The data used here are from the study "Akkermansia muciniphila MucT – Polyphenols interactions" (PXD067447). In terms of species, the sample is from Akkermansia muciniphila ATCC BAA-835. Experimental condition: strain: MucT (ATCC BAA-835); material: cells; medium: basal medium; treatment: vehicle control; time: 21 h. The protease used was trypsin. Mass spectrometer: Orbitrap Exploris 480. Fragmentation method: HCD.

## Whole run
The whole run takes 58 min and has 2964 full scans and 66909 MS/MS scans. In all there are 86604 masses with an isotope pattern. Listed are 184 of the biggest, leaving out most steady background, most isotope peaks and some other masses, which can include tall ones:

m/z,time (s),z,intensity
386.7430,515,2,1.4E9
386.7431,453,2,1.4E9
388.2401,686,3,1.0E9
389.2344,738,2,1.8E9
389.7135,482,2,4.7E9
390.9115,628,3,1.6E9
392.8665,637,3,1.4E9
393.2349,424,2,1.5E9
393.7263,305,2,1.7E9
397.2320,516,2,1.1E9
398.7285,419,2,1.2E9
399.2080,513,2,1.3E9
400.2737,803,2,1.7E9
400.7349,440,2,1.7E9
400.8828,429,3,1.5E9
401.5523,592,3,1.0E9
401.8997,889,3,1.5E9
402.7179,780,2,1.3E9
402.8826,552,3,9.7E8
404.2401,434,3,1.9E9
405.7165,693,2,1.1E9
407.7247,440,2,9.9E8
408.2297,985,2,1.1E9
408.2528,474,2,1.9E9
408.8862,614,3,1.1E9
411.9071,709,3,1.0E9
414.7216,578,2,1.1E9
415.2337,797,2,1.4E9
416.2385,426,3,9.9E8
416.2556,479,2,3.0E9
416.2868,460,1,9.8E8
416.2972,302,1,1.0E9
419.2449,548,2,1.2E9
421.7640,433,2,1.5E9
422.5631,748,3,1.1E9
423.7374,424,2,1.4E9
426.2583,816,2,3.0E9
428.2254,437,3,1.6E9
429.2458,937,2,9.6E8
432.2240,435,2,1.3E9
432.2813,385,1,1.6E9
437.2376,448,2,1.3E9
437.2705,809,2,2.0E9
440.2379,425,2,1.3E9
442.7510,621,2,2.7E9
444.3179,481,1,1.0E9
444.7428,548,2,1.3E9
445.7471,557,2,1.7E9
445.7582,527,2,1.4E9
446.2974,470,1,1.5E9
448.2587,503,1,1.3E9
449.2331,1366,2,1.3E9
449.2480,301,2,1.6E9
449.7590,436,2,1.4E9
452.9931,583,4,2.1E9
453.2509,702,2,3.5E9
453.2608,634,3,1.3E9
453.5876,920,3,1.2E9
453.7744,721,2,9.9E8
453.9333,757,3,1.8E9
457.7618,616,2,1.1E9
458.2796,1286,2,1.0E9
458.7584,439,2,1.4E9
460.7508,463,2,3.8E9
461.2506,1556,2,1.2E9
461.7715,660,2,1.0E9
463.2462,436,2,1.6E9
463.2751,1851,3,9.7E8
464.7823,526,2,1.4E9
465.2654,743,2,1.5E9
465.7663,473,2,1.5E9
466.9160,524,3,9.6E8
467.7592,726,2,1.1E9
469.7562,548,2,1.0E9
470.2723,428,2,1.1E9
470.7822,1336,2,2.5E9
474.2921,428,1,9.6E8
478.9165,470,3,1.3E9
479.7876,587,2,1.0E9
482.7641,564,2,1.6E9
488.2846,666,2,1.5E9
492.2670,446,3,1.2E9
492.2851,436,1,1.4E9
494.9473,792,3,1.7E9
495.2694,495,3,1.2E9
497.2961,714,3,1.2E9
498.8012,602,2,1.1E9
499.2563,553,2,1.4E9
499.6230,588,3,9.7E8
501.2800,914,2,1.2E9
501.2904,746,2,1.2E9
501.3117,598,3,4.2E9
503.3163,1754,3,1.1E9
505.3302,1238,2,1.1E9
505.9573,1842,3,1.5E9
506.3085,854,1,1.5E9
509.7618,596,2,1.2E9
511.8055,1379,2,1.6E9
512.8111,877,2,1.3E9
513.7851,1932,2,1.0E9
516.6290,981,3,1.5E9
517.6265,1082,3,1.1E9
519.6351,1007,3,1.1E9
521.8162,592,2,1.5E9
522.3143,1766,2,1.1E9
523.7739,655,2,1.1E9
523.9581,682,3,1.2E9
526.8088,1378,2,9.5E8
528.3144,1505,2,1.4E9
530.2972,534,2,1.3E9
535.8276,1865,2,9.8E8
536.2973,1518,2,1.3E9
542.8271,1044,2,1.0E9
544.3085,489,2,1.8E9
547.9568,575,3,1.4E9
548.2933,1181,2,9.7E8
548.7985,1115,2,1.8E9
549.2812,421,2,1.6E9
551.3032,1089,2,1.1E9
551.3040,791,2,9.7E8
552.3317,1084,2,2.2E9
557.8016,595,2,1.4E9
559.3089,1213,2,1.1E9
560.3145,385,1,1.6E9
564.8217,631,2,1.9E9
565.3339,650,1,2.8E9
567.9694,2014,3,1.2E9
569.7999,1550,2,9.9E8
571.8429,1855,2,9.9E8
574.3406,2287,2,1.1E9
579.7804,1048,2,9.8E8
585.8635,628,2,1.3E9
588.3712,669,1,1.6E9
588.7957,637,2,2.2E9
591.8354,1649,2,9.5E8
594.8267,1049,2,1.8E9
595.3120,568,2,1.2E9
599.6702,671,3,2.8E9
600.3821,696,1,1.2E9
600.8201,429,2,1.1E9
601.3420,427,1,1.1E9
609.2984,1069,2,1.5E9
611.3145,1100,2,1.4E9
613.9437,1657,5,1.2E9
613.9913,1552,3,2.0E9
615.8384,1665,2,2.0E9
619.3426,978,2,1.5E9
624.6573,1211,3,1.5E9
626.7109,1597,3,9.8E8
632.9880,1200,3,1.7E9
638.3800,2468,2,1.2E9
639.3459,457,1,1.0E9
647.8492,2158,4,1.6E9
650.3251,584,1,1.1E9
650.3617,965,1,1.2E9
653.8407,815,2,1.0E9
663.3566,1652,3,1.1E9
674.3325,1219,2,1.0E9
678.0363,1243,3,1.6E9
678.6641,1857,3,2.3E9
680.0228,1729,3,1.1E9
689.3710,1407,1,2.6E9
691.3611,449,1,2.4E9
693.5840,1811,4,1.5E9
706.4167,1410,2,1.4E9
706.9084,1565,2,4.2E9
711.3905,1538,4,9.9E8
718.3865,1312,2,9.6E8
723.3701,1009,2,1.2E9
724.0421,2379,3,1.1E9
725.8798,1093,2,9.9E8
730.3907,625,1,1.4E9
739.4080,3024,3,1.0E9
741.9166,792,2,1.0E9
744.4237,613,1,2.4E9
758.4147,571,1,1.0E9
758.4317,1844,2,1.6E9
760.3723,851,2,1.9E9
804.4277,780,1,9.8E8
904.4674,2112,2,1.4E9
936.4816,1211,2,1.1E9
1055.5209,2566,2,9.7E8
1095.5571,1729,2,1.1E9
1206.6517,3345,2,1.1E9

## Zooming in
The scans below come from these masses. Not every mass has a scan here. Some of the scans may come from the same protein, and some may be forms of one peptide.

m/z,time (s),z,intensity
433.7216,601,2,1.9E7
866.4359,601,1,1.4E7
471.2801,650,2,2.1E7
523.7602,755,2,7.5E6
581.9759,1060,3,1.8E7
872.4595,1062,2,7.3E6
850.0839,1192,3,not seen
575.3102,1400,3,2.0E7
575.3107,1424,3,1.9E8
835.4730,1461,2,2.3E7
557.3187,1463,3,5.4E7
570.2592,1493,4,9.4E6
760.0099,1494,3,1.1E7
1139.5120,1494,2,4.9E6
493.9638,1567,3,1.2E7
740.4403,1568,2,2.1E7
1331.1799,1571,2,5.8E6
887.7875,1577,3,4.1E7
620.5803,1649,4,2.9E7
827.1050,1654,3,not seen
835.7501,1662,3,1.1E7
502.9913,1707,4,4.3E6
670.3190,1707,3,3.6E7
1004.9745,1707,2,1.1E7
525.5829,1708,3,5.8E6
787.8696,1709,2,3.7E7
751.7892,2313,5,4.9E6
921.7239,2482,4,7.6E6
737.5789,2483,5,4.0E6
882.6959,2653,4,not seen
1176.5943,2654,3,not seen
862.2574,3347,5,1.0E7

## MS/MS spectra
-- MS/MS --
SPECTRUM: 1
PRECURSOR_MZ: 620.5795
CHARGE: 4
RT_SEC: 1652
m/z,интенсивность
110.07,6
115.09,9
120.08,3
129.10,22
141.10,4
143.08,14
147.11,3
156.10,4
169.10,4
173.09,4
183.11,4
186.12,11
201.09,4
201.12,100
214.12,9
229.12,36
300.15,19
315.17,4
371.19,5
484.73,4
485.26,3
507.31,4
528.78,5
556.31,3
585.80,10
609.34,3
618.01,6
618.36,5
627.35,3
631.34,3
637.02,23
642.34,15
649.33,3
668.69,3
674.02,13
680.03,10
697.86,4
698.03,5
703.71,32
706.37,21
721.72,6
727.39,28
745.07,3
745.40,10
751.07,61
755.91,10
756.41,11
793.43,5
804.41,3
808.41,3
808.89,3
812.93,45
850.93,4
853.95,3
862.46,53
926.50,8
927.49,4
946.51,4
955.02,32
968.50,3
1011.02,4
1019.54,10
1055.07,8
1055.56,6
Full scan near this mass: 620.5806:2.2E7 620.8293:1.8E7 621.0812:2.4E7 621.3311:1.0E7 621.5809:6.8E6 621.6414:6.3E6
Explained peaks:
y8^2+ 528.78
y9^2+ 585.80
y10^2+ 642.34
y11^2+ 706.37
y12^2+ 755.91
y13^2+ 812.93
y14^2+ 862.46
y15^2+ 926.50
y15^3+ 618.01
y16^2+ 955.02
y16^3+ 637.02
y17^2+ 1019.54
y17^3+ 680.03
y18^2+ 1055.07
y18^3+ 703.71
y19^3+ 727.39
y20^3+ 751.07
b2 229.12
b3 300.15
b4 371.19
y11-17^2+ 697.86
y13-17^2+ 804.41
y14-17^2+ 853.95
y16-17^2+ 946.51
y17-17^2+ 1011.02
a2 201.12
internal AA-28 115.09
internal AA 143.08
internal AE-28 173.09
internal GK 186.12
internal AE 201.09
internal VN 214.12
internal EGK 315.17
H immonium 110.07
F immonium 120.08
y12^2+ isotope 756.41
Sequences that fit:
1) DIAAAEGKVNVQINGTWHRFPR (99%)
Protein: NADH-quinone oxidoreductase subunit L (CXT95_03730, A0A2N8IF37)

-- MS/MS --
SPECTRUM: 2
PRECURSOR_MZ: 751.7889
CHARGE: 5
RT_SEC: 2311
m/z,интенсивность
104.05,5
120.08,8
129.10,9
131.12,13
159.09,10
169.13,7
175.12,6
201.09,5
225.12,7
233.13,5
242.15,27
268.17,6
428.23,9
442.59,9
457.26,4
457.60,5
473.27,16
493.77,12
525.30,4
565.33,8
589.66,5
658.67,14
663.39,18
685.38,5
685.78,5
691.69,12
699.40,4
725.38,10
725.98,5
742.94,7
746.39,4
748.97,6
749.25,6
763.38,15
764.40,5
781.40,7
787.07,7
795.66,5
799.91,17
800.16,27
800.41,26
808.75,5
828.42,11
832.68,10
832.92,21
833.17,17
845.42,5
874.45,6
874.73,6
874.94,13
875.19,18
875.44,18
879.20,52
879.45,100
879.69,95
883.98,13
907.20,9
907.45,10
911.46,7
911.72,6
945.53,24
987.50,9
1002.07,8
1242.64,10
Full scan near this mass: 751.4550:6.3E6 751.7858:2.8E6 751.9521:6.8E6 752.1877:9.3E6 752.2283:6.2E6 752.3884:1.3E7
Explained peaks:
y1 175.12
y9^2+ 493.77
y18^2+ 987.50
y18^3+ 658.67
y19^3+ 691.69
y20^3+ 725.38
y21^3+ 763.38
y22^3+ 787.07
b2 242.15
b3 428.23
b2-17 225.12
b14-18^2+ 832.92
M immonium 104.05
W immonium 159.09
Sequences that fit:
1) IQWMPRPIISC(pam)ANTVAENMGIRTDSPLASEARR (30%)
Protein: NADH-quinone oxidoreductase subunit L (CXT95_03730, A0A2N8IF37), if the peptide is right

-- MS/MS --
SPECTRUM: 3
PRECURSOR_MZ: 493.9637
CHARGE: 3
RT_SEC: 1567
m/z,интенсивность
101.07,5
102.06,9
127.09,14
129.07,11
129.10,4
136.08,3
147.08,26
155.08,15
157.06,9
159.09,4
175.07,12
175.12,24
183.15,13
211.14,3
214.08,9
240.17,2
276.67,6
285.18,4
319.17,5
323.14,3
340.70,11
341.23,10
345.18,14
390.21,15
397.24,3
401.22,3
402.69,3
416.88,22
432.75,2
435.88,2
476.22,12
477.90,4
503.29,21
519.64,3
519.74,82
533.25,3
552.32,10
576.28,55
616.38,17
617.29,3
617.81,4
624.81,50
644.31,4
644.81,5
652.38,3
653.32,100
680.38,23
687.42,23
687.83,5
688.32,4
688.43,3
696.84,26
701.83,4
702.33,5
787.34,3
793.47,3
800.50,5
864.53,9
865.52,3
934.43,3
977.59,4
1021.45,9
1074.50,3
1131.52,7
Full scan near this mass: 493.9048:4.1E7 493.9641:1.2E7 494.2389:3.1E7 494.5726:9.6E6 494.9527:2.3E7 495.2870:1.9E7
Explained peaks:
y1 175.12
y3 319.17
y4 390.21
y5 503.29
y6 616.38
y7 687.42
y8 800.50
b3 341.23
b5 552.32
b5^2+ 276.67
b6 680.38
b6^2+ 340.70
b7 793.47
b7^2+ 397.24
b8^2+ 432.75
b9 977.59
b2-17^2+ 127.09
a6 652.38
Q immonium 101.07
Sequences that fit:
1) RIAPNQLAIIASGR (99%)
Protein: NADH-quinone oxidoreductase subunit L (CXT95_03730, A0A2N8IF37)

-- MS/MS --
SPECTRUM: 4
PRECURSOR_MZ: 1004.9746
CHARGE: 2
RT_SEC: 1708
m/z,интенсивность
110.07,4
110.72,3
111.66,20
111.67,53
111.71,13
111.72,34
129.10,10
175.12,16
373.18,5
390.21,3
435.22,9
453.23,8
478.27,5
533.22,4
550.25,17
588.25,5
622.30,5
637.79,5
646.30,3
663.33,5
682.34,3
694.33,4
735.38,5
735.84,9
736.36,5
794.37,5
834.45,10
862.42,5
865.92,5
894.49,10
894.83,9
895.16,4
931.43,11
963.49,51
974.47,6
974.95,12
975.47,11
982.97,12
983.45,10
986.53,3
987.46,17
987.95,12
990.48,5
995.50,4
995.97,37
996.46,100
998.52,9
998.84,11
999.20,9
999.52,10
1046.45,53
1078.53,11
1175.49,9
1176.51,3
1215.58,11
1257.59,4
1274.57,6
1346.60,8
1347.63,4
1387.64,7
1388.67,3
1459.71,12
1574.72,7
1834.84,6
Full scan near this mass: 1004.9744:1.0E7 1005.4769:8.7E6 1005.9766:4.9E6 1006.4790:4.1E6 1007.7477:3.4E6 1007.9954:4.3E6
Explained peaks:
y1 175.12
y3 390.21
y5 622.30
y6 735.38
y7 834.45
y8 963.49
y9 1078.53
y10 1215.58
y11 1346.60
y12 1459.71
y13 1574.72
y14^2+ 865.92
b3 435.22
b4 550.25
b5 663.33
b6 794.37
b7 931.43
b8 1046.45
b9 1175.49
b9^2+ 588.25
b10 1274.57
b10^2+ 637.79
b11 1387.64
b11^2+ 694.33
b15 1834.84
y3-17 373.18
b4-17 533.22
b5-17 646.30
b12-18^2+ 735.84
parent-18^2+ 995.97
parent-17^2+ 996.46
H immonium 110.07
Sequences that fit:
1) FMRDIMHDEVLTMSQR (98%)
Protein: NADH-quinone oxidoreductase subunit L (CXT95_03730, A0A2N8IF37)

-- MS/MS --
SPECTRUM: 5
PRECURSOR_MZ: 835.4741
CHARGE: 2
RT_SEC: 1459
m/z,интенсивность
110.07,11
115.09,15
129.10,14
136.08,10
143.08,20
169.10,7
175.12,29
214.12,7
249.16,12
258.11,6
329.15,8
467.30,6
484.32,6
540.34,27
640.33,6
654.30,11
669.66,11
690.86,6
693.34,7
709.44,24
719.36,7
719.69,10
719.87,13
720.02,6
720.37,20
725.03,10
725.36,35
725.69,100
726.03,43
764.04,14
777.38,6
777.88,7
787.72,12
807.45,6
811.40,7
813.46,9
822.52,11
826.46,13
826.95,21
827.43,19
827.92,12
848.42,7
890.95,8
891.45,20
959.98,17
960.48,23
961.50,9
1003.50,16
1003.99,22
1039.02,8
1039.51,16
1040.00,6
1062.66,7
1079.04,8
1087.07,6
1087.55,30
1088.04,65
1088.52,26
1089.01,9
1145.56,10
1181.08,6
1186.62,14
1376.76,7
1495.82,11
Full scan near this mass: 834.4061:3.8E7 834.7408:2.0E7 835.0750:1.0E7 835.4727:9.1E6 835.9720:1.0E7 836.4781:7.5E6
Explained peaks:
y1 175.12
y4 484.32
y6 709.44
y7 822.52
y9^2+ 540.34
b7 848.42
b8 961.50
b10 1186.62
b13 1495.82
y4-17 467.30
y12-17 1376.76
a2 249.16
parent-18^2+ 826.46
parent-17^2+ 826.95
Y immonium 136.08
Sequences that fit:
1) YINAETRIPQPVIR (90%)
Protein: NADH-quinone oxidoreductase subunit L (CXT95_03730, A0A2N8IF37)

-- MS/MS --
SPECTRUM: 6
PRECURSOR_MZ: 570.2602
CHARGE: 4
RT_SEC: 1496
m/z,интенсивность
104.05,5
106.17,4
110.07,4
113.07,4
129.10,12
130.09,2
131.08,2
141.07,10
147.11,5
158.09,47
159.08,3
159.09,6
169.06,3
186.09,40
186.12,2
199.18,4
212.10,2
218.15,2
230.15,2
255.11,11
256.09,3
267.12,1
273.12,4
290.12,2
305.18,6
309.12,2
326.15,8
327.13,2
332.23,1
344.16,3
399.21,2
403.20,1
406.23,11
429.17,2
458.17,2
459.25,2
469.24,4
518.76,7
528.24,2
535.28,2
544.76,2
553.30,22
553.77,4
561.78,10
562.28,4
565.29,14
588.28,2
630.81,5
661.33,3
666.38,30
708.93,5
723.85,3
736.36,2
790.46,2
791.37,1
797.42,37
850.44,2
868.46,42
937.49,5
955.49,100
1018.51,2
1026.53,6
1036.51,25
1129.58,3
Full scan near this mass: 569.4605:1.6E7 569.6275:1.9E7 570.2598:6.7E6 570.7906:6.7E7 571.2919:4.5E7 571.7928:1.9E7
Explained peaks:
y1 147.11
y7^2+ 459.25
y9 1129.58
y9^2+ 565.29
y10^2+ 630.81
y11^2+ 723.85
b4 429.17
b5 528.24
y1-18 129.10
y1-17 130.09
M immonium 104.05
H immonium 110.07
W immonium 159.09
Sequences that fit:
1) QNDAVNSCWMPDSHRLNYK (90%)
Protein: NADH-quinone oxidoreductase subunit L (CXT95_03730, A0A2N8IF37)
Looks chimeric with: NASAMLFTSAK, charge 2, m/z 570.79; its peaks: b2 186.09, y2 218.15, b3 273.12, y3 305.18, b4 344.16, y4 406.23, y5 553.30, b6 588.28, y6 666.38, y7 797.42, y8 868.46, y9 955.49, y10 1026.53

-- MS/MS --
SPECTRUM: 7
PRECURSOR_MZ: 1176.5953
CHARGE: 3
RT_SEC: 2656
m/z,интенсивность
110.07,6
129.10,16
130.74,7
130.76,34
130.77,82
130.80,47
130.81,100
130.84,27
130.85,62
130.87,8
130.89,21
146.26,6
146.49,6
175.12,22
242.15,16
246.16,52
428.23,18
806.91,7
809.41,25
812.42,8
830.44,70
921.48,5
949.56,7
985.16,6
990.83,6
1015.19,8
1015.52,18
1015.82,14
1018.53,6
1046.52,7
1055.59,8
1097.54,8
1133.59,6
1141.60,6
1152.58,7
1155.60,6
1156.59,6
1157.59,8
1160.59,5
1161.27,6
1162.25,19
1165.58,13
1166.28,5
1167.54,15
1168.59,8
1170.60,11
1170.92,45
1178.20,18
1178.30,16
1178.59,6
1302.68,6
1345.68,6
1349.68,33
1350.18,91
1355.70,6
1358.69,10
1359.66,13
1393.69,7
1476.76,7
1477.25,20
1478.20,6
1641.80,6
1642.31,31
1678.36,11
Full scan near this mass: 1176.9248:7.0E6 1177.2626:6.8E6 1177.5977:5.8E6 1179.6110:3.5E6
Explained peaks:
y1 175.12
y2 246.16
y8 830.44
y10 1046.52
y15^2+ 809.41
y26^2+ 1358.69
b2 242.15
b3 428.23
b6 812.42
b24^2+ 1349.68
b30^2+ 1641.80
y13-17 1355.70
y26-17^2+ 1350.18
y28-17^2+ 1476.76
parent-18^3+ 1170.60
parent-17^3+ 1170.92
Sequences that fit:
1) IQWMPRPIISCANTVAENMGIRTDSPLASEAR (90%)
Protein: NADH-quinone oxidoreductase subunit L (CXT95_03730, A0A2N8IF37)

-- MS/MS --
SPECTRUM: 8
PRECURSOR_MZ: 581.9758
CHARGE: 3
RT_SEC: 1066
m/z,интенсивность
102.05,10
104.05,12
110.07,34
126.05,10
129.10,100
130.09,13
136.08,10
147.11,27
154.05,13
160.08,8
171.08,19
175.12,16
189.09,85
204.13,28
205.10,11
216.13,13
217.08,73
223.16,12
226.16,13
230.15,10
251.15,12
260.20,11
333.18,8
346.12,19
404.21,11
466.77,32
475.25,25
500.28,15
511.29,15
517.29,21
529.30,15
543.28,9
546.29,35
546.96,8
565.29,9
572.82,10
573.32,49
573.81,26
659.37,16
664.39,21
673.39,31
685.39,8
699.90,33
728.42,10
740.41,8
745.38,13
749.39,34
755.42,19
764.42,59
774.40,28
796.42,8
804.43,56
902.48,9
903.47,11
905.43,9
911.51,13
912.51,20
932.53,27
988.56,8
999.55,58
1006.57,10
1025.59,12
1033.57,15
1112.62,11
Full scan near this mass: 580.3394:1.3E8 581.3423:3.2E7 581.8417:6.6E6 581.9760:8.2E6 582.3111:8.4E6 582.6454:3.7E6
Explained peaks:
y1 147.11
y2 204.13
y3 333.18
y4 404.21
y5 475.25
y6 546.29
y7 659.37
y8 774.40
y10 999.55
y10^2+ 500.28
y11 1112.62
y13^2+ 664.39
y14^2+ 699.90
y15^2+ 764.42
b2 217.08
b3 346.12
b7 745.38
b10^2+ 543.28
y1-18 129.10
y1-17 130.09
y15-18^2+ 755.42
a2 189.09
internal SK 216.13
internal PK 226.16
E immonium 102.05
Sequences that fit:
1) SEEASKLPKDIAAAEGK (99%)
Protein: NADH-quinone oxidoreductase subunit L (CXT95_03730, A0A2N8IF37)

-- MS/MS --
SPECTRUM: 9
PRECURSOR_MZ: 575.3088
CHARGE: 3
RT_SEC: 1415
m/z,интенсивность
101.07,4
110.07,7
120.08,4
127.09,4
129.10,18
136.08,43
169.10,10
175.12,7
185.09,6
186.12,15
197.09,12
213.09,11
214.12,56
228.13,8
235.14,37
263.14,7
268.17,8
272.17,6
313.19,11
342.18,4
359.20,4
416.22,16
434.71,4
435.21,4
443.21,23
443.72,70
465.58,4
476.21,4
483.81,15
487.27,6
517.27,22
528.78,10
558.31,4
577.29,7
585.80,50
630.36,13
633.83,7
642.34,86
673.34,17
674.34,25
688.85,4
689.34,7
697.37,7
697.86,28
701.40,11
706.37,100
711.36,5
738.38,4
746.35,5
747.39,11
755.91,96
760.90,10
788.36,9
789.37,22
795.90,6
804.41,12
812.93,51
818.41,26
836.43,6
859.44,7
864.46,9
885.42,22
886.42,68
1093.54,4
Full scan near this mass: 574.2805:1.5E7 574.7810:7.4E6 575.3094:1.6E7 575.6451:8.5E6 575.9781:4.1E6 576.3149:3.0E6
Against scan 1, this peptide measures about 755.38 Da lighter. The peaks in common include that scan's y8^2+, y9^2+, y10^2+, y11^2+, y12^2+ and y13^2+.
Explained peaks:
y1 175.12
y2 272.17
y8^2+ 528.78
y9^2+ 585.80
y10^2+ 642.34
y11^2+ 706.37
y12^2+ 755.91
y13^2+ 812.93
b2 214.12
b3 313.19
y4-17 558.31
y9-17^2+ 577.29
y10-17^2+ 633.83
y11-18^2+ 697.37
y11-17^2+ 697.86
y12-17^2+ 747.39
y13-17^2+ 804.41
b2-17 197.09
a2 186.12
internal VQ 228.13
internal NVQ 342.18
Q immonium 101.07
H immonium 110.07
F immonium 120.08
Sequences that fit:
1) VNVQINGTWHRFPR (99%)
Protein: NADH-quinone oxidoreductase subunit L (CXT95_03730, A0A2N8IF37)
Looks chimeric with: MKEGQTAIYALTGPSR, charge 3, m/z 574.97; its peaks: y3 359.20, y4 416.22, y5 517.27, y6 630.36, y7 701.40, b7 746.35, b8 859.44, y8 864.46, b10 1093.54

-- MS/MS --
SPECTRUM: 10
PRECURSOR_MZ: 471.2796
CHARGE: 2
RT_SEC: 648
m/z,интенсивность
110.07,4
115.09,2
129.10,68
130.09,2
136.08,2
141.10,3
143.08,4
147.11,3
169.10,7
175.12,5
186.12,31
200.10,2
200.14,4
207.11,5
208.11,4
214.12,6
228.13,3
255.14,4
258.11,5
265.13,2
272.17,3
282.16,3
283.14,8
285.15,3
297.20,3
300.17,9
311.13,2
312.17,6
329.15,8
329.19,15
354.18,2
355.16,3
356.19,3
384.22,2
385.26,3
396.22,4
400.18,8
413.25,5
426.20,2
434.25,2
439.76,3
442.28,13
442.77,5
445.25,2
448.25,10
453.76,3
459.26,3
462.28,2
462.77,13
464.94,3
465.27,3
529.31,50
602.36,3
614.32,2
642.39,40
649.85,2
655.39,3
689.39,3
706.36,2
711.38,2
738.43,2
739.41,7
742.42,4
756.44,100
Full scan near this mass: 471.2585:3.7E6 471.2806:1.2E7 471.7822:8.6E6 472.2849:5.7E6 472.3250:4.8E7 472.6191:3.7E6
Explained peaks:
y1 175.12
y2 272.17
y3 329.19
y4 442.28
y5 529.31
y6 642.39
y7 756.44
y8^2+ 442.77
b2 186.12
b3 300.17
b4 413.25
b8^2+ 384.22
y2-17 255.14
y3-17 312.17
y7-18 738.43
y7-17 739.41
y8-17^2+ 434.25
b2-17 169.10
b3-18 282.16
b3-17 283.14
b4-17 396.22
parent-18^2+ 462.28
parent-17^2+ 462.77
internal NL-28 200.14
internal NL 228.13
Sequences that fit:
1) GKNLSIGPR (99%)
Protein: NADH-quinone oxidoreductase subunit L (CXT95_03730, A0A2N8IF37)

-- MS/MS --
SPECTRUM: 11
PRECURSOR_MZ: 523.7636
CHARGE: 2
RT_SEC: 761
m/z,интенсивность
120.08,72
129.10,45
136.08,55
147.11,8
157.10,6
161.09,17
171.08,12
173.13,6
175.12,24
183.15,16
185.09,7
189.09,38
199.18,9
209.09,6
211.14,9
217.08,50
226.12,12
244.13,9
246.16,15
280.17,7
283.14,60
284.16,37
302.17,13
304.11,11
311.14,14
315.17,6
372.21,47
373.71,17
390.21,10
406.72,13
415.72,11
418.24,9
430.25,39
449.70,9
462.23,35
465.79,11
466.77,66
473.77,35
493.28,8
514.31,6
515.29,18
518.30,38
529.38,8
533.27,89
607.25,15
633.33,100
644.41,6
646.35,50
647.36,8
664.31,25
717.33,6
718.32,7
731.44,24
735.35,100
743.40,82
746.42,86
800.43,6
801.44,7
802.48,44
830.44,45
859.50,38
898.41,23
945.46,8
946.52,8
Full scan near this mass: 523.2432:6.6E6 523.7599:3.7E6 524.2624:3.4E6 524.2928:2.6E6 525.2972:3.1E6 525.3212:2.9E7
Relative to scan 7, the neutral mass is about 2481.25 Da lighter. Recurring here: scan 7's y1, y2 and y8.
Explained peaks:
y1 175.12
y2 246.16
y4 462.23
y5 533.27
y6 646.35
y7 743.40
y7^2+ 372.21
y8 830.44
y8^2+ 415.72
y9 945.46
b2 217.08
b3 304.11
y6-17^2+ 315.17
y8-18^2+ 406.72
a2 189.09
Sequences that fit:
1) TDSPLASEAR (90%)
Protein: NADH-quinone oxidoreductase subunit L (CXT95_03730, A0A2N8IF37)
Looks chimeric with: FYAMDRDK, charge 2, m/z 523.24; its peaks: y1 147.11, b2 311.14, y3 418.24, y5 664.31, y6 735.35, y7 898.41

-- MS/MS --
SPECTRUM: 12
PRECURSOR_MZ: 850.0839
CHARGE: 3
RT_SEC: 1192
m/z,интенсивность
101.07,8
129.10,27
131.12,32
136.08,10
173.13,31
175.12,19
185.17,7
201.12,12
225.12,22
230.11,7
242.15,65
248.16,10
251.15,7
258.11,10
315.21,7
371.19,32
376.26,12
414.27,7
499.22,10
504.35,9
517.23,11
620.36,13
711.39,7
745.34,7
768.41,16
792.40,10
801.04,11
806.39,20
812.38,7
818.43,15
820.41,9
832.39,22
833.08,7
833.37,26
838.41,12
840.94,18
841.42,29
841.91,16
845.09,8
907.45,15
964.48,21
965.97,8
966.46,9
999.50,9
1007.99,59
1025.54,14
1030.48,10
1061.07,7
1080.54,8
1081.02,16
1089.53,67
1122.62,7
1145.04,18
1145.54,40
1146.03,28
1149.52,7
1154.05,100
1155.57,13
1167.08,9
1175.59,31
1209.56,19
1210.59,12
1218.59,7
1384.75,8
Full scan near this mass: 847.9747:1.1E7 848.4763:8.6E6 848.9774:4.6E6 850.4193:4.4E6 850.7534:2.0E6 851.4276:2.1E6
Explained peaks:
y2 248.16
y3 376.26
y4 504.35
y9 1122.62
y13^2+ 768.41
y15^2+ 907.45
y16^2+ 964.48
y17^2+ 1007.99
y18^2+ 1089.53
y19^2+ 1154.05
y20^3+ 812.38
b2 242.15
b3 371.19
y1-18 129.10
y14-18^2+ 840.94
y14-17^2+ 841.42
y18-18^2+ 1080.54
y18-17^2+ 1081.02
y19-18^2+ 1145.04
y19-17^2+ 1145.54
y20-17^2+ 1209.56
b2-17 225.12
b4-17 517.23
internal QE-28 230.11
internal QE 258.11
Q immonium 101.07
Y immonium 136.08
Sequences that fit:
1) LQEYSNDYGQVEGRFEEKKTK (99%)
Protein: NADH-quinone oxidoreductase subunit L (CXT95_03730, A0A2N8IF37)

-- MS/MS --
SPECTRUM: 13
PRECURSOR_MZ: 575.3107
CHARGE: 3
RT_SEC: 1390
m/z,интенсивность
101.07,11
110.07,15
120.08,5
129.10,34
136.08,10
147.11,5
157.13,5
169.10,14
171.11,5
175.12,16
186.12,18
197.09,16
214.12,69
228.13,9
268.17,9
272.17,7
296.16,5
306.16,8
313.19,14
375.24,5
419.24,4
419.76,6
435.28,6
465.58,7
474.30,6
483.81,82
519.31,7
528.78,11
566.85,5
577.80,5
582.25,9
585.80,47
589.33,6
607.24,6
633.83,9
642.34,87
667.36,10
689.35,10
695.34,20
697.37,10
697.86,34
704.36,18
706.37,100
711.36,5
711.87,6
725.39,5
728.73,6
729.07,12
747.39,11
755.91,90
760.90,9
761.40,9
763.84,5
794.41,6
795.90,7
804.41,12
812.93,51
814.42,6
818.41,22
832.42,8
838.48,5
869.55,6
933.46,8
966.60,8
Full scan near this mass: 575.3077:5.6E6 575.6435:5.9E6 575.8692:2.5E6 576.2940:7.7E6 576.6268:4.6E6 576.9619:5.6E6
Same precursor as scan 9 and at about the same time. The peaks in common include scan 9's y1, y2, y8^2+, y9^2+, y10^2+, y11^2+, y12^2+ and y13^2+.
Explained peaks:
y1 175.12
y2 272.17
y3 419.24
y8^2+ 528.78
y9^2+ 585.80
y10^2+ 642.34
y11^2+ 706.37
y12^2+ 755.91
y13^2+ 812.93
b2 214.12
b3 313.19
b7 725.39
y10-17^2+ 633.83
y11-18^2+ 697.37
y11-17^2+ 697.86
y12-17^2+ 747.39
y13-17^2+ 804.41
b2-17 197.09
b3-17 296.16
a2 186.12
internal VQ 228.13
Q immonium 101.07
H immonium 110.07
F immonium 120.08
Sequences that fit:
1) VNVQINGTWHRFPR (99%)
Protein: NADH-quinone oxidoreductase subunit L (CXT95_03730, A0A2N8IF37)
Looks chimeric with: SLHEDIVTQDDVSIR, charge 3, m/z 576.29; its peaks: y4 474.30, b5 582.25, y5 589.33, b6 695.34, y6 704.36, y7 832.42, y8 933.46

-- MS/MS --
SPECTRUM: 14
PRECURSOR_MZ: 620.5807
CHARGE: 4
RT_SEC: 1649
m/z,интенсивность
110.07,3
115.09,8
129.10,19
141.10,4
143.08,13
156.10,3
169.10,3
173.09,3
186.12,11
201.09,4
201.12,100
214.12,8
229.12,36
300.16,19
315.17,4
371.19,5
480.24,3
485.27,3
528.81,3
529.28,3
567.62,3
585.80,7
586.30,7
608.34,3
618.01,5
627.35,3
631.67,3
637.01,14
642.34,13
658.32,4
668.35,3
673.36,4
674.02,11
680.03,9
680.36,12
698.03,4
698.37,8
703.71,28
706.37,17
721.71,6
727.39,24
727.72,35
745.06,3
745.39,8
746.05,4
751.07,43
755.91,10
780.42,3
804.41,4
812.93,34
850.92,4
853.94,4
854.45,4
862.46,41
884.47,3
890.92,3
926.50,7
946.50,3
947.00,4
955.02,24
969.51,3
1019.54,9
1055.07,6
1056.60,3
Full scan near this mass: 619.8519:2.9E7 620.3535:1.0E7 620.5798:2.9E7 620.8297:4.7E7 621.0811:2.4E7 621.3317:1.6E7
The same precursor as scan 1 and at about the same time. Recurring here: that scan's y16^2+, y16^3+, y17^2+, y17^3+, y18^2+, y18^3+, y19^3+ and y20^3+.
Explained peaks:
y9^2+ 585.80
y10^2+ 642.34
y11^2+ 706.37
y12^2+ 755.91
y13^2+ 812.93
y14^2+ 862.46
y15^2+ 926.50
y15^3+ 618.01
y16^2+ 955.02
y16^3+ 637.01
y17^2+ 1019.54
y17^3+ 680.03
y18^2+ 1055.07
y18^3+ 703.71
y19^3+ 727.39
y20^3+ 751.07
b2 229.12
b3 300.16
b4 371.19
y13-17^2+ 804.41
y14-17^2+ 853.94
y16-17^2+ 946.50
a2 201.12
internal AA-28 115.09
internal AA 143.08
internal AE-28 173.09
internal GK 186.12
internal AE 201.09
internal VN 214.12
internal EGK 315.17
internal WHR 480.24
H immonium 110.07
y9^2+ isotope 586.30
y17^3+ isotope 680.36
y19^3+ isotope 727.72
y16-17^2+ isotope 947.00
Sequences that fit:
1) DIAAAEGKVNVQINGTWHRFPR (99%)
Protein: NADH-quinone oxidoreductase subunit L (CXT95_03730, A0A2N8IF37)

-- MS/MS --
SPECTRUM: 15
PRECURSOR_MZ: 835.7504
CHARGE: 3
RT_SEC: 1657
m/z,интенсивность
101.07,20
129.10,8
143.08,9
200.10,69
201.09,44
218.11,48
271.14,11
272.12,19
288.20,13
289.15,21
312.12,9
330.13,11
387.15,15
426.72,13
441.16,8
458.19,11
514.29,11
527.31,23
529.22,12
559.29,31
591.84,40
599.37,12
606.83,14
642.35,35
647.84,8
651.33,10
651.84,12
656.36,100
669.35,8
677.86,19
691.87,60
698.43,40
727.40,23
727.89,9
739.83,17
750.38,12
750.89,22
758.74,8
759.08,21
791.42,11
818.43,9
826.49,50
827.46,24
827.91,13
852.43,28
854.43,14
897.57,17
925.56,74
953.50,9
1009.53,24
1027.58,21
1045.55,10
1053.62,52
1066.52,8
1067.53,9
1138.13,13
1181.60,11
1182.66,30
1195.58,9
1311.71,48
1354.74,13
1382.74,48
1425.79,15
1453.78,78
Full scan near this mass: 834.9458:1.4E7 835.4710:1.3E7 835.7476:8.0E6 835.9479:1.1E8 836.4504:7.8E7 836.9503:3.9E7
Explained peaks:
y11 1027.58
y11^2+ 514.29
y19^2+ 1009.53
b13^2+ 739.83
y1-18 129.10
Sequences that fit:
1) TDAEAPHRPSTWEPALASAAEAVK (60%)
Protein: NADH-quinone oxidoreductase subunit L (CXT95_03730, A0A2N8IF37), if the peptide is right

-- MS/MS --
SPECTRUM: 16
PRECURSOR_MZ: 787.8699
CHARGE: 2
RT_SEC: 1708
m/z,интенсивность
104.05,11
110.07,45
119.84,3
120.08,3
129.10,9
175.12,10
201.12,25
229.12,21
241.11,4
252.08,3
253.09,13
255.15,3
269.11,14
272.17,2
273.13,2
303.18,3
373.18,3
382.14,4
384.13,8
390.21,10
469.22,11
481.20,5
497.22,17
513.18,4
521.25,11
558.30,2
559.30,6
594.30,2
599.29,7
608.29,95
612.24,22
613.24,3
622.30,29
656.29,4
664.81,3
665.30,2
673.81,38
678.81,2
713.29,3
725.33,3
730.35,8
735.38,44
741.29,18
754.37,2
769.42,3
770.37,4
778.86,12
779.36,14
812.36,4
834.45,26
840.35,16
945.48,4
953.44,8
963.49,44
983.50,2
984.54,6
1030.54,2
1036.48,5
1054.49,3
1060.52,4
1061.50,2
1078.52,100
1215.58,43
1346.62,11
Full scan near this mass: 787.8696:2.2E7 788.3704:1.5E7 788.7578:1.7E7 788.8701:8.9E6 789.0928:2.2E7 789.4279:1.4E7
Against scan 4, this peptide measures about 434.21 Da lighter. Recurring here: that scan's y3, y5, y6, y7, y8, y9, y10 and y11. Moved by the same mass: that scan's b5 to 229.12 (b2 here), b7 to 497.22 (b4 here), b8 to 612.24 (b5 here), b9 to 741.29 (b6 here), b10 to 840.35 (b7 here).
Explained peaks:
y1 175.12
y2 303.18
y3 390.21
y4 521.25
y5 622.30
y6 735.38
y7 834.45
y8 963.49
y9 1078.52
y10 1215.58
y10^2+ 608.29
y11 1346.62
y11^2+ 673.81
y12^2+ 730.35
b2 229.12
b4 497.22
b5 612.24
b6 741.29
b7 840.35
b8 953.44
b9 1054.49
y3-17 373.18
y8-18 945.48
y9-18 1060.52
y10-18^2+ 599.29
y11-18^2+ 664.81
y11-17^2+ 665.30
b9-18 1036.48
a2 201.12
a4 469.22
a6 713.29
a7 812.36
parent-18^2+ 778.86
parent-17^2+ 779.36
internal MH-28 241.11
internal HD 253.09
internal MH 269.11
internal HDE 382.14
internal MHD 384.13
internal HDEV 481.20
internal MHDE 513.18
M immonium 104.05
H immonium 110.07
Sequences that fit:
1) DIMHDEVLTMSQR (99%)
Protein: NADH-quinone oxidoreductase subunit L (CXT95_03730, A0A2N8IF37)

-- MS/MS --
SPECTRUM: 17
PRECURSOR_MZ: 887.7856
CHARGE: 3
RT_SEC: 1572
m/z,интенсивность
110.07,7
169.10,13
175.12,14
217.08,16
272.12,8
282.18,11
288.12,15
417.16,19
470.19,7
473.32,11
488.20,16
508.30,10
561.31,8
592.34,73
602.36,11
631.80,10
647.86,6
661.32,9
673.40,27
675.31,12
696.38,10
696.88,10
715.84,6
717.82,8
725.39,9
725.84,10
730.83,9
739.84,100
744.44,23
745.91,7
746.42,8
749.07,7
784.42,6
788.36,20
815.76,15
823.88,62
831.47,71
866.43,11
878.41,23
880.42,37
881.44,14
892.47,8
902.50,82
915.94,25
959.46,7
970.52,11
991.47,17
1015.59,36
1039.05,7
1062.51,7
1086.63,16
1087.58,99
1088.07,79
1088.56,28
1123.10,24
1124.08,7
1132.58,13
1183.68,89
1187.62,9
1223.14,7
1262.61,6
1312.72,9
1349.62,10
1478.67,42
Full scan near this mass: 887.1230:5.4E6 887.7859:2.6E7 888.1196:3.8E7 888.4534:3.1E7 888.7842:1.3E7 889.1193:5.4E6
Explained peaks:
y1 175.12
y4 473.32
y5 602.36
y6 673.40
y7 744.44
y8 831.47
y9 902.50
y10 1015.59
y10^2+ 508.30
y11 1086.63
y12 1183.68
y12^2+ 592.34
y13 1312.72
y17^2+ 892.47
y18^2+ 970.52
y19^2+ 1039.05
y20^2+ 1087.58
y21^2+ 1123.10
y22^2+ 1187.62
y23^2+ 1223.14
y23^3+ 815.76
b2 217.08
b3 288.12
b4 417.16
b5 488.20
b8 878.41
b12 1349.62
b12^2+ 675.31
b13 1478.67
b13^2+ 739.84
b14^2+ 788.36
b15^2+ 823.88
b16^2+ 880.42
b17^2+ 915.94
b18^2+ 959.46
y13-18^2+ 647.86
b5-18 470.19
b13-18^2+ 730.83
internal AP 169.10
internal AEA 272.12
internal PAL 282.18
H immonium 110.07
Sequences that fit:
1) TDAEAPHRPSTWEPALASAAEAVKR (99%)
Protein: NADH-quinone oxidoreductase subunit L (CXT95_03730, A0A2N8IF37)

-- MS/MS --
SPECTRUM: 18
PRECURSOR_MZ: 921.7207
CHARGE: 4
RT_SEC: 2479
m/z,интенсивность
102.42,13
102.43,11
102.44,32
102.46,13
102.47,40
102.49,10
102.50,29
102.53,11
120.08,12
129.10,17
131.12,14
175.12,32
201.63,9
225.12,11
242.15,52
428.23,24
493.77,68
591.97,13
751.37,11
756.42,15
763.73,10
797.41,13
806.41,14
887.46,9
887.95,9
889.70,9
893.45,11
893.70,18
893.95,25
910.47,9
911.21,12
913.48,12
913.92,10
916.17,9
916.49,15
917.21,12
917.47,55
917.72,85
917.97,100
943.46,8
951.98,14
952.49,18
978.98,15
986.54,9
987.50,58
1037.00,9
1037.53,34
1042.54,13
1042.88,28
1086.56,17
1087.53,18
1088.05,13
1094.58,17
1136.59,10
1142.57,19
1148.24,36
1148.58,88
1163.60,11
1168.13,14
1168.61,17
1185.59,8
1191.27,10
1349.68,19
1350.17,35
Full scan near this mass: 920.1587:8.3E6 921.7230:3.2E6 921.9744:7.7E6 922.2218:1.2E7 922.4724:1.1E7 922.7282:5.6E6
Compared with scan 7, this peptide measures about 156.09 Da heavier. Recurring here: scan 7's b2, b3, b24^2+ and y1. Moved by the same mass, divided by the ion's charge: that scan's y8 to 986.54 (y9 here), y15^2+ to 887.46 (y16^2+ here).
Explained peaks:
y1 175.12
y3^2+ 201.63
y9 986.54
y9^2+ 493.77
y16^2+ 887.46
y16^3+ 591.97
y17^2+ 951.98
y18^2+ 987.50
y29^3+ 1042.54
y31^3+ 1148.24
y32^4+ 893.45
b2 242.15
b3 428.23
b14^2+ 806.41
b24^2+ 1349.68
y11-17 1185.59
y17-17^2+ 943.46
y18-17^2+ 978.98
b2-17 225.12
b14-18^2+ 797.41
parent-18^4+ 917.21
parent-17^4+ 917.47
y32^4+ isotope 893.70
y32^4+ 2nd isotope 893.95
parent-17^4+ isotope 917.72
parent-17^4+ 2nd isotope 917.97
y29^3+ isotope 1042.88
y31^3+ isotope 1148.58
b24^2+ isotope 1350.17
Sequences that fit:
1) IQWMPRPIISCANTVAENMGIRTDSPLASEARR (90%)
Protein: NADH-quinone oxidoreductase subunit L (CXT95_03730, A0A2N8IF37)

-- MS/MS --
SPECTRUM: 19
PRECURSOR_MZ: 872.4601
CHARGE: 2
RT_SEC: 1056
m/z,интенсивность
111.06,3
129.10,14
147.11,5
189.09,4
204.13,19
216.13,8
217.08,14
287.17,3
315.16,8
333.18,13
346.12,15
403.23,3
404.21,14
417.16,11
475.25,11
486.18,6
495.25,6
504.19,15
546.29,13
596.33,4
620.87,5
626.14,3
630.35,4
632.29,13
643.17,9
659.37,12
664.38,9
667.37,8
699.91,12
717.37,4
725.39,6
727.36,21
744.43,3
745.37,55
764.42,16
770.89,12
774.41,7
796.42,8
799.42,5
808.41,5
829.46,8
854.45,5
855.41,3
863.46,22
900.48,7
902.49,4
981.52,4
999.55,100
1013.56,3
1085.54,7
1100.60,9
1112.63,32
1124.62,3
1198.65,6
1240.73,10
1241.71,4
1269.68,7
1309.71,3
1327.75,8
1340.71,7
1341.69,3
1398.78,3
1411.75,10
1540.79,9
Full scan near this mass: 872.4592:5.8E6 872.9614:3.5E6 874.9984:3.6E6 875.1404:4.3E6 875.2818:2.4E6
Same neutral mass as scan 8, in a different charge state and at about the same time. Shared peaks include that scan's y6, y7, y8, y10, y11, y13^2+, y14^2+ and y15^2+.
Explained peaks:
y1 147.11
y2 204.13
y3 333.18
y4 404.21
y5 475.25
y6 546.29
y7 659.37
y8 774.41
y9 902.49
y10 999.55
y11 1112.63
y12 1240.73
y12^2+ 620.87
y13 1327.75
y13^2+ 664.38
y14 1398.78
y14^2+ 699.91
y15^2+ 764.42
b2 217.08
b3 346.12
b4 417.16
b5 504.19
b6 632.29
b7 745.37
b10 1085.54
b11 1198.65
b12 1269.68
b13 1340.71
b14 1411.75
b15 1540.79
b15^2+ 770.89
b16^2+ 799.42
y1-18 129.10
y3-18 315.16
y10-18 981.52
b5-18 486.18
b7-18 727.36
a2 189.09
a7 717.37
parent-18^2+ 863.46
internal SK 216.13
internal ASK 287.17
Sequences that fit:
1) SEEASKLPKDIAAAEGK (99%)
Protein: NADH-quinone oxidoreductase subunit L (CXT95_03730, A0A2N8IF37)

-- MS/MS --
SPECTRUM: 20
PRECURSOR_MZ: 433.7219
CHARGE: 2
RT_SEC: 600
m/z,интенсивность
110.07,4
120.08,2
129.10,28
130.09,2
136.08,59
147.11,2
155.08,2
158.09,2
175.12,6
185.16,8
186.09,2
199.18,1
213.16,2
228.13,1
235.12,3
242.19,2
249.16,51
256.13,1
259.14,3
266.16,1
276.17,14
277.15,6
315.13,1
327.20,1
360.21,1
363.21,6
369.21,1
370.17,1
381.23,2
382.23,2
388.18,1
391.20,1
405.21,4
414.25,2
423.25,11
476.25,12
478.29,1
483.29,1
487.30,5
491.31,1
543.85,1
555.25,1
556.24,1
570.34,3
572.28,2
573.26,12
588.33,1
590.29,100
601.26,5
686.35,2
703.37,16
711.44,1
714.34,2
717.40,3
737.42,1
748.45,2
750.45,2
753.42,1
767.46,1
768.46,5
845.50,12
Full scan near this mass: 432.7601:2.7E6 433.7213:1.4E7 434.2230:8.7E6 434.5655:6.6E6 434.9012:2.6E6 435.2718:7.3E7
Explained peaks:
y1 175.12
y2 276.17
y3 405.21
y4 476.25
y5 590.29
y6 703.37
b2 277.15
b3 391.20
y1-17 158.09
y3-17 388.18
y5-18 572.28
y6-17 686.35
b5-18 573.26
a2 249.16
internal NA 186.09
internal IN 228.13
Y immonium 136.08
Sequences that fit:
1) YINAETR (99%)
Protein: NADH-quinone oxidoreductase subunit L (CXT95_03730, A0A2N8IF37)

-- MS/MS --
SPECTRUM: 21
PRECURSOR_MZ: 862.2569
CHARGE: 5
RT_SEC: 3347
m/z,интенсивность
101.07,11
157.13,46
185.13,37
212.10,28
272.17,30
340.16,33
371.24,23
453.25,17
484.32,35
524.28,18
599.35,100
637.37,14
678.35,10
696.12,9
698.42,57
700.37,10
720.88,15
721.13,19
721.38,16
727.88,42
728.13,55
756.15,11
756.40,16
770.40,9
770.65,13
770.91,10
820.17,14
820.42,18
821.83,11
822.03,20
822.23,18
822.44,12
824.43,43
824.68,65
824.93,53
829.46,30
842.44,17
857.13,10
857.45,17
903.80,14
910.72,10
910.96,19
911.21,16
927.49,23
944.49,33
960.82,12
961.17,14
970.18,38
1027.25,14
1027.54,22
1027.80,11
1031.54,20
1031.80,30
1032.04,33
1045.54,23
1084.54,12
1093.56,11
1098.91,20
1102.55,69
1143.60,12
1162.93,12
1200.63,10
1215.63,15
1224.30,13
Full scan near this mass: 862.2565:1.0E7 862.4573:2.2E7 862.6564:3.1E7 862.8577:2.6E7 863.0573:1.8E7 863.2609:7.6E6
Explained peaks:
y2 272.17
y3 371.24
y4 484.32
y5 599.35
y6 698.42
y7 829.46
y8 944.49
y9 1045.54
y10 1102.55
y31^3+ 1162.93
y32^3+ 1200.63
y33^3+ 1224.30
b2 185.13
b5 524.28
b6 637.37
b20^2+ 1093.56
b24^3+ 903.80
b28^3+ 1031.54
y10-18 1084.54
a2 157.13
internal PN 212.10
internal PNQ 340.16
internal PNQL 453.25
Q immonium 101.07
Sequences that fit:
1) IAPNQLAIIASGRMTNEELYMVRHLAAQIGTDMVDIVPR (90%)
Protein: NADH-quinone oxidoreductase subunit L (CXT95_03730, A0A2N8IF37)

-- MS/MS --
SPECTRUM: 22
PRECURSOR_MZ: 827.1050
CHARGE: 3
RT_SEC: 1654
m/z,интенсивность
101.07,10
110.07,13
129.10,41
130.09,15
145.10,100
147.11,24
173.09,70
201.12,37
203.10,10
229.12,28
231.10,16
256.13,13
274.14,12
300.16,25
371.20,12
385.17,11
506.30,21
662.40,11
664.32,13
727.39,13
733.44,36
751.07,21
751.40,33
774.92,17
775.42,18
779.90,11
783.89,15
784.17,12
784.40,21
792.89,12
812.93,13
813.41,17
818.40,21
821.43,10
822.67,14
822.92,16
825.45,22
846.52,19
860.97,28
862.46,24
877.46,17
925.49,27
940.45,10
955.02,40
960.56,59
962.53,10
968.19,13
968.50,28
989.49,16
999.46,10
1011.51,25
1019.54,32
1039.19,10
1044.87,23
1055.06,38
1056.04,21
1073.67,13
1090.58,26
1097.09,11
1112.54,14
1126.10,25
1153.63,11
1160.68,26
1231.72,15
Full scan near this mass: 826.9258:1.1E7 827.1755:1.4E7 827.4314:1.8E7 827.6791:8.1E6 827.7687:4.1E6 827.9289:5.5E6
The same neutral mass as scan 14, in a different charge state and at about the same time. The peaks in common include scan 14's b4, y13^2+, y14^2+, y16^2+, y17^2+, y18^2+, y19^3+ and y20^3+.
Explained peaks:
y13^2+ 812.93
y14^2+ 862.46
y16^2+ 955.02
y17^2+ 1019.54
y18^2+ 1055.06
y19^2+ 1090.58
y19^3+ 727.39
y20^2+ 1126.10
y20^3+ 751.07
b2 229.12
b3 300.16
b4 371.20
a2 201.12
parent-17^3+ 821.43
Q immonium 101.07
H immonium 110.07
y20^3+ isotope 751.40
Sequences that fit:
1) DIAAAEGKVNVQINGTWHRFPR (90%)
Protein: NADH-quinone oxidoreductase subunit L (CXT95_03730, A0A2N8IF37)

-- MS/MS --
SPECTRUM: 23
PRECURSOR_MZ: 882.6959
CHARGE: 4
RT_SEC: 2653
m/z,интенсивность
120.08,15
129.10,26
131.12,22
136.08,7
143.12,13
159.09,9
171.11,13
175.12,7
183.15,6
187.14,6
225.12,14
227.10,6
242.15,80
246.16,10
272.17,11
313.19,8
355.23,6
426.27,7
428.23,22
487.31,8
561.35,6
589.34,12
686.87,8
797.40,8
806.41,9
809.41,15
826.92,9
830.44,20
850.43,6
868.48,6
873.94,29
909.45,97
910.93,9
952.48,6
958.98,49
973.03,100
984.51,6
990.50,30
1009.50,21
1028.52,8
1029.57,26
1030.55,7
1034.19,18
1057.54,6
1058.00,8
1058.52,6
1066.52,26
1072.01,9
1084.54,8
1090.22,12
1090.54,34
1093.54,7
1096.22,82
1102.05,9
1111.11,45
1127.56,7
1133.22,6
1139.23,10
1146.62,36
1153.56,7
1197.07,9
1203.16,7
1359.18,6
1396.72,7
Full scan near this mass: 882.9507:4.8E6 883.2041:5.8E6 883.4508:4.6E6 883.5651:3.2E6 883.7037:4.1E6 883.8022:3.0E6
The same neutral mass as scan 7, at another charge and at about the same time. Shared peaks include that scan's b2, b3, y1, y2, y8 and y15^2+.
Explained peaks:
y1 175.12
y2 246.16
y8 830.44
y13^2+ 686.87
y15^2+ 809.41
y16^2+ 873.94
y17^2+ 909.45
y18^2+ 958.98
y19^2+ 1009.50
y20^2+ 1066.52
y21^2+ 1102.05
y22^2+ 1153.56
y23^2+ 1197.07
y28^3+ 990.50
y29^3+ 1034.19
y30^3+ 1096.22
b2 242.15
b3 428.23
b12 1396.72
b14^2+ 806.41
y10-18 1028.52
y20-18^2+ 1057.54
y20-17^2+ 1058.00
y21-17^2+ 1093.54
b2-17 225.12
b14-18^2+ 797.40
internal VA-28 143.12
internal VA 171.11
W immonium 159.09
Sequences that fit:
1) IQWMPRPIISCANTVAENMGIRTDSPLASEAR (99%)
Protein: NADH-quinone oxidoreductase subunit L (CXT95_03730, A0A2N8IF37)

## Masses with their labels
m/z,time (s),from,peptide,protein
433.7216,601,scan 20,YINAETR,NADH-quinone oxidoreductase subunit L (A0A2N8IF37)
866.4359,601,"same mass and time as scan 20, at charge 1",YINAETR,NADH-quinone oxidoreductase subunit L (A0A2N8IF37)
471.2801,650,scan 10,GKNLSIGPR,NADH-quinone oxidoreductase subunit L (A0A2N8IF37)
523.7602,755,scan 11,TDSPLASEAR,NADH-quinone oxidoreductase subunit L (A0A2N8IF37)
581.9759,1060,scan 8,SEEASKLPKDIAAAEGK,NADH-quinone oxidoreductase subunit L (A0A2N8IF37)
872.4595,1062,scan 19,SEEASKLPKDIAAAEGK,NADH-quinone oxidoreductase subunit L (A0A2N8IF37)
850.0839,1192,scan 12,LQEYSNDYGQVEGRFEEKKTK,NADH-quinone oxidoreductase subunit L (A0A2N8IF37)
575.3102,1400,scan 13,VNVQINGTWHRFPR,NADH-quinone oxidoreductase subunit L (A0A2N8IF37)
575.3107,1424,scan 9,VNVQINGTWHRFPR,NADH-quinone oxidoreductase subunit L (A0A2N8IF37)
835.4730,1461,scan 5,YINAETRIPQPVIR,NADH-quinone oxidoreductase subunit L (A0A2N8IF37)
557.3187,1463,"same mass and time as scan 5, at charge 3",YINAETRIPQPVIR,NADH-quinone oxidoreductase subunit L (A0A2N8IF37)
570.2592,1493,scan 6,QNDAVNSCWMPDSHRLNYK,NADH-quinone oxidoreductase subunit L (A0A2N8IF37)
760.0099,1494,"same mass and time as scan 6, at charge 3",QNDAVNSCWMPDSHRLNYK,NADH-quinone oxidoreductase subunit L (A0A2N8IF37)
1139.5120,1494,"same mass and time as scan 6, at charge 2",QNDAVNSCWMPDSHRLNYK,NADH-quinone oxidoreductase subunit L (A0A2N8IF37)
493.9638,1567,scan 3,RIAPNQLAIIASGR,NADH-quinone oxidoreductase subunit L (A0A2N8IF37)
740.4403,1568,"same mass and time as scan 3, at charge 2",RIAPNQLAIIASGR,NADH-quinone oxidoreductase subunit L (A0A2N8IF37)
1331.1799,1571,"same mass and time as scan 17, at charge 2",TDAEAPHRPSTWEPALASAAEAVKR,NADH-quinone oxidoreductase subunit L (A0A2N8IF37)
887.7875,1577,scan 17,TDAEAPHRPSTWEPALASAAEAVKR,NADH-quinone oxidoreductase subunit L (A0A2N8IF37)
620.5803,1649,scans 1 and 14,DIAAAEGKVNVQINGTWHRFPR,NADH-quinone oxidoreductase subunit L (A0A2N8IF37)
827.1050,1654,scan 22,DIAAAEGKVNVQINGTWHRFPR,NADH-quinone oxidoreductase subunit L (A0A2N8IF37)
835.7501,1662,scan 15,TDAEAPHRPSTWEPALASAAEAVK (uncertain),"NADH-quinone oxidoreductase subunit L (A0A2N8IF37), if the peptide is right"
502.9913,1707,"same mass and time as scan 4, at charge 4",FMRDIMHDEVLTMSQR,NADH-quinone oxidoreductase subunit L (A0A2N8IF37)
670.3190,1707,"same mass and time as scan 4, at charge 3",FMRDIMHDEVLTMSQR,NADH-quinone oxidoreductase subunit L (A0A2N8IF37)
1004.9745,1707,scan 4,FMRDIMHDEVLTMSQR,NADH-quinone oxidoreductase subunit L (A0A2N8IF37)
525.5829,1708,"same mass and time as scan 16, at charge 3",DIMHDEVLTMSQR,NADH-quinone oxidoreductase subunit L (A0A2N8IF37)
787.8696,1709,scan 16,DIMHDEVLTMSQR,NADH-quinone oxidoreductase subunit L (A0A2N8IF37)
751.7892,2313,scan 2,IQWMPRPIISC(pam)ANTVAENMGIRTDSPLASEARR (only a guess),"NADH-quinone oxidoreductase subunit L (A0A2N8IF37), if the peptide is right"
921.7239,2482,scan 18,IQWMPRPIISCANTVAENMGIRTDSPLASEARR,NADH-quinone oxidoreductase subunit L (A0A2N8IF37)
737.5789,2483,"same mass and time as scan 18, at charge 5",IQWMPRPIISCANTVAENMGIRTDSPLASEARR,NADH-quinone oxidoreductase subunit L (A0A2N8IF37)
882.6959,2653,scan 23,IQWMPRPIISCANTVAENMGIRTDSPLASEAR,NADH-quinone oxidoreductase subunit L (A0A2N8IF37)
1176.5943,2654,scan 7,IQWMPRPIISCANTVAENMGIRTDSPLASEAR,NADH-quinone oxidoreductase subunit L (A0A2N8IF37)
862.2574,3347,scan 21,IAPNQLAIIASGRMTNEELYMVRHLAAQIGTDMVDIVPR,NADH-quinone oxidoreductase subunit L (A0A2N8IF37)

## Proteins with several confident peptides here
- Scans 1, 3, 4, 5, 6, 7, 8, 9, 10, 11, 12, 13, 14, 16, 17, 18, 19, 20, 21, 22 and 23: 16 peptides of NADH-quinone oxidoreductase subunit L (CXT95_03730, A0A2N8IF37). These scans cover residues 2-32, 91-123, 148-168, 170-178, 195-210 and 287-383 of its 578 residues. Scans 2 and 15 may belong here too.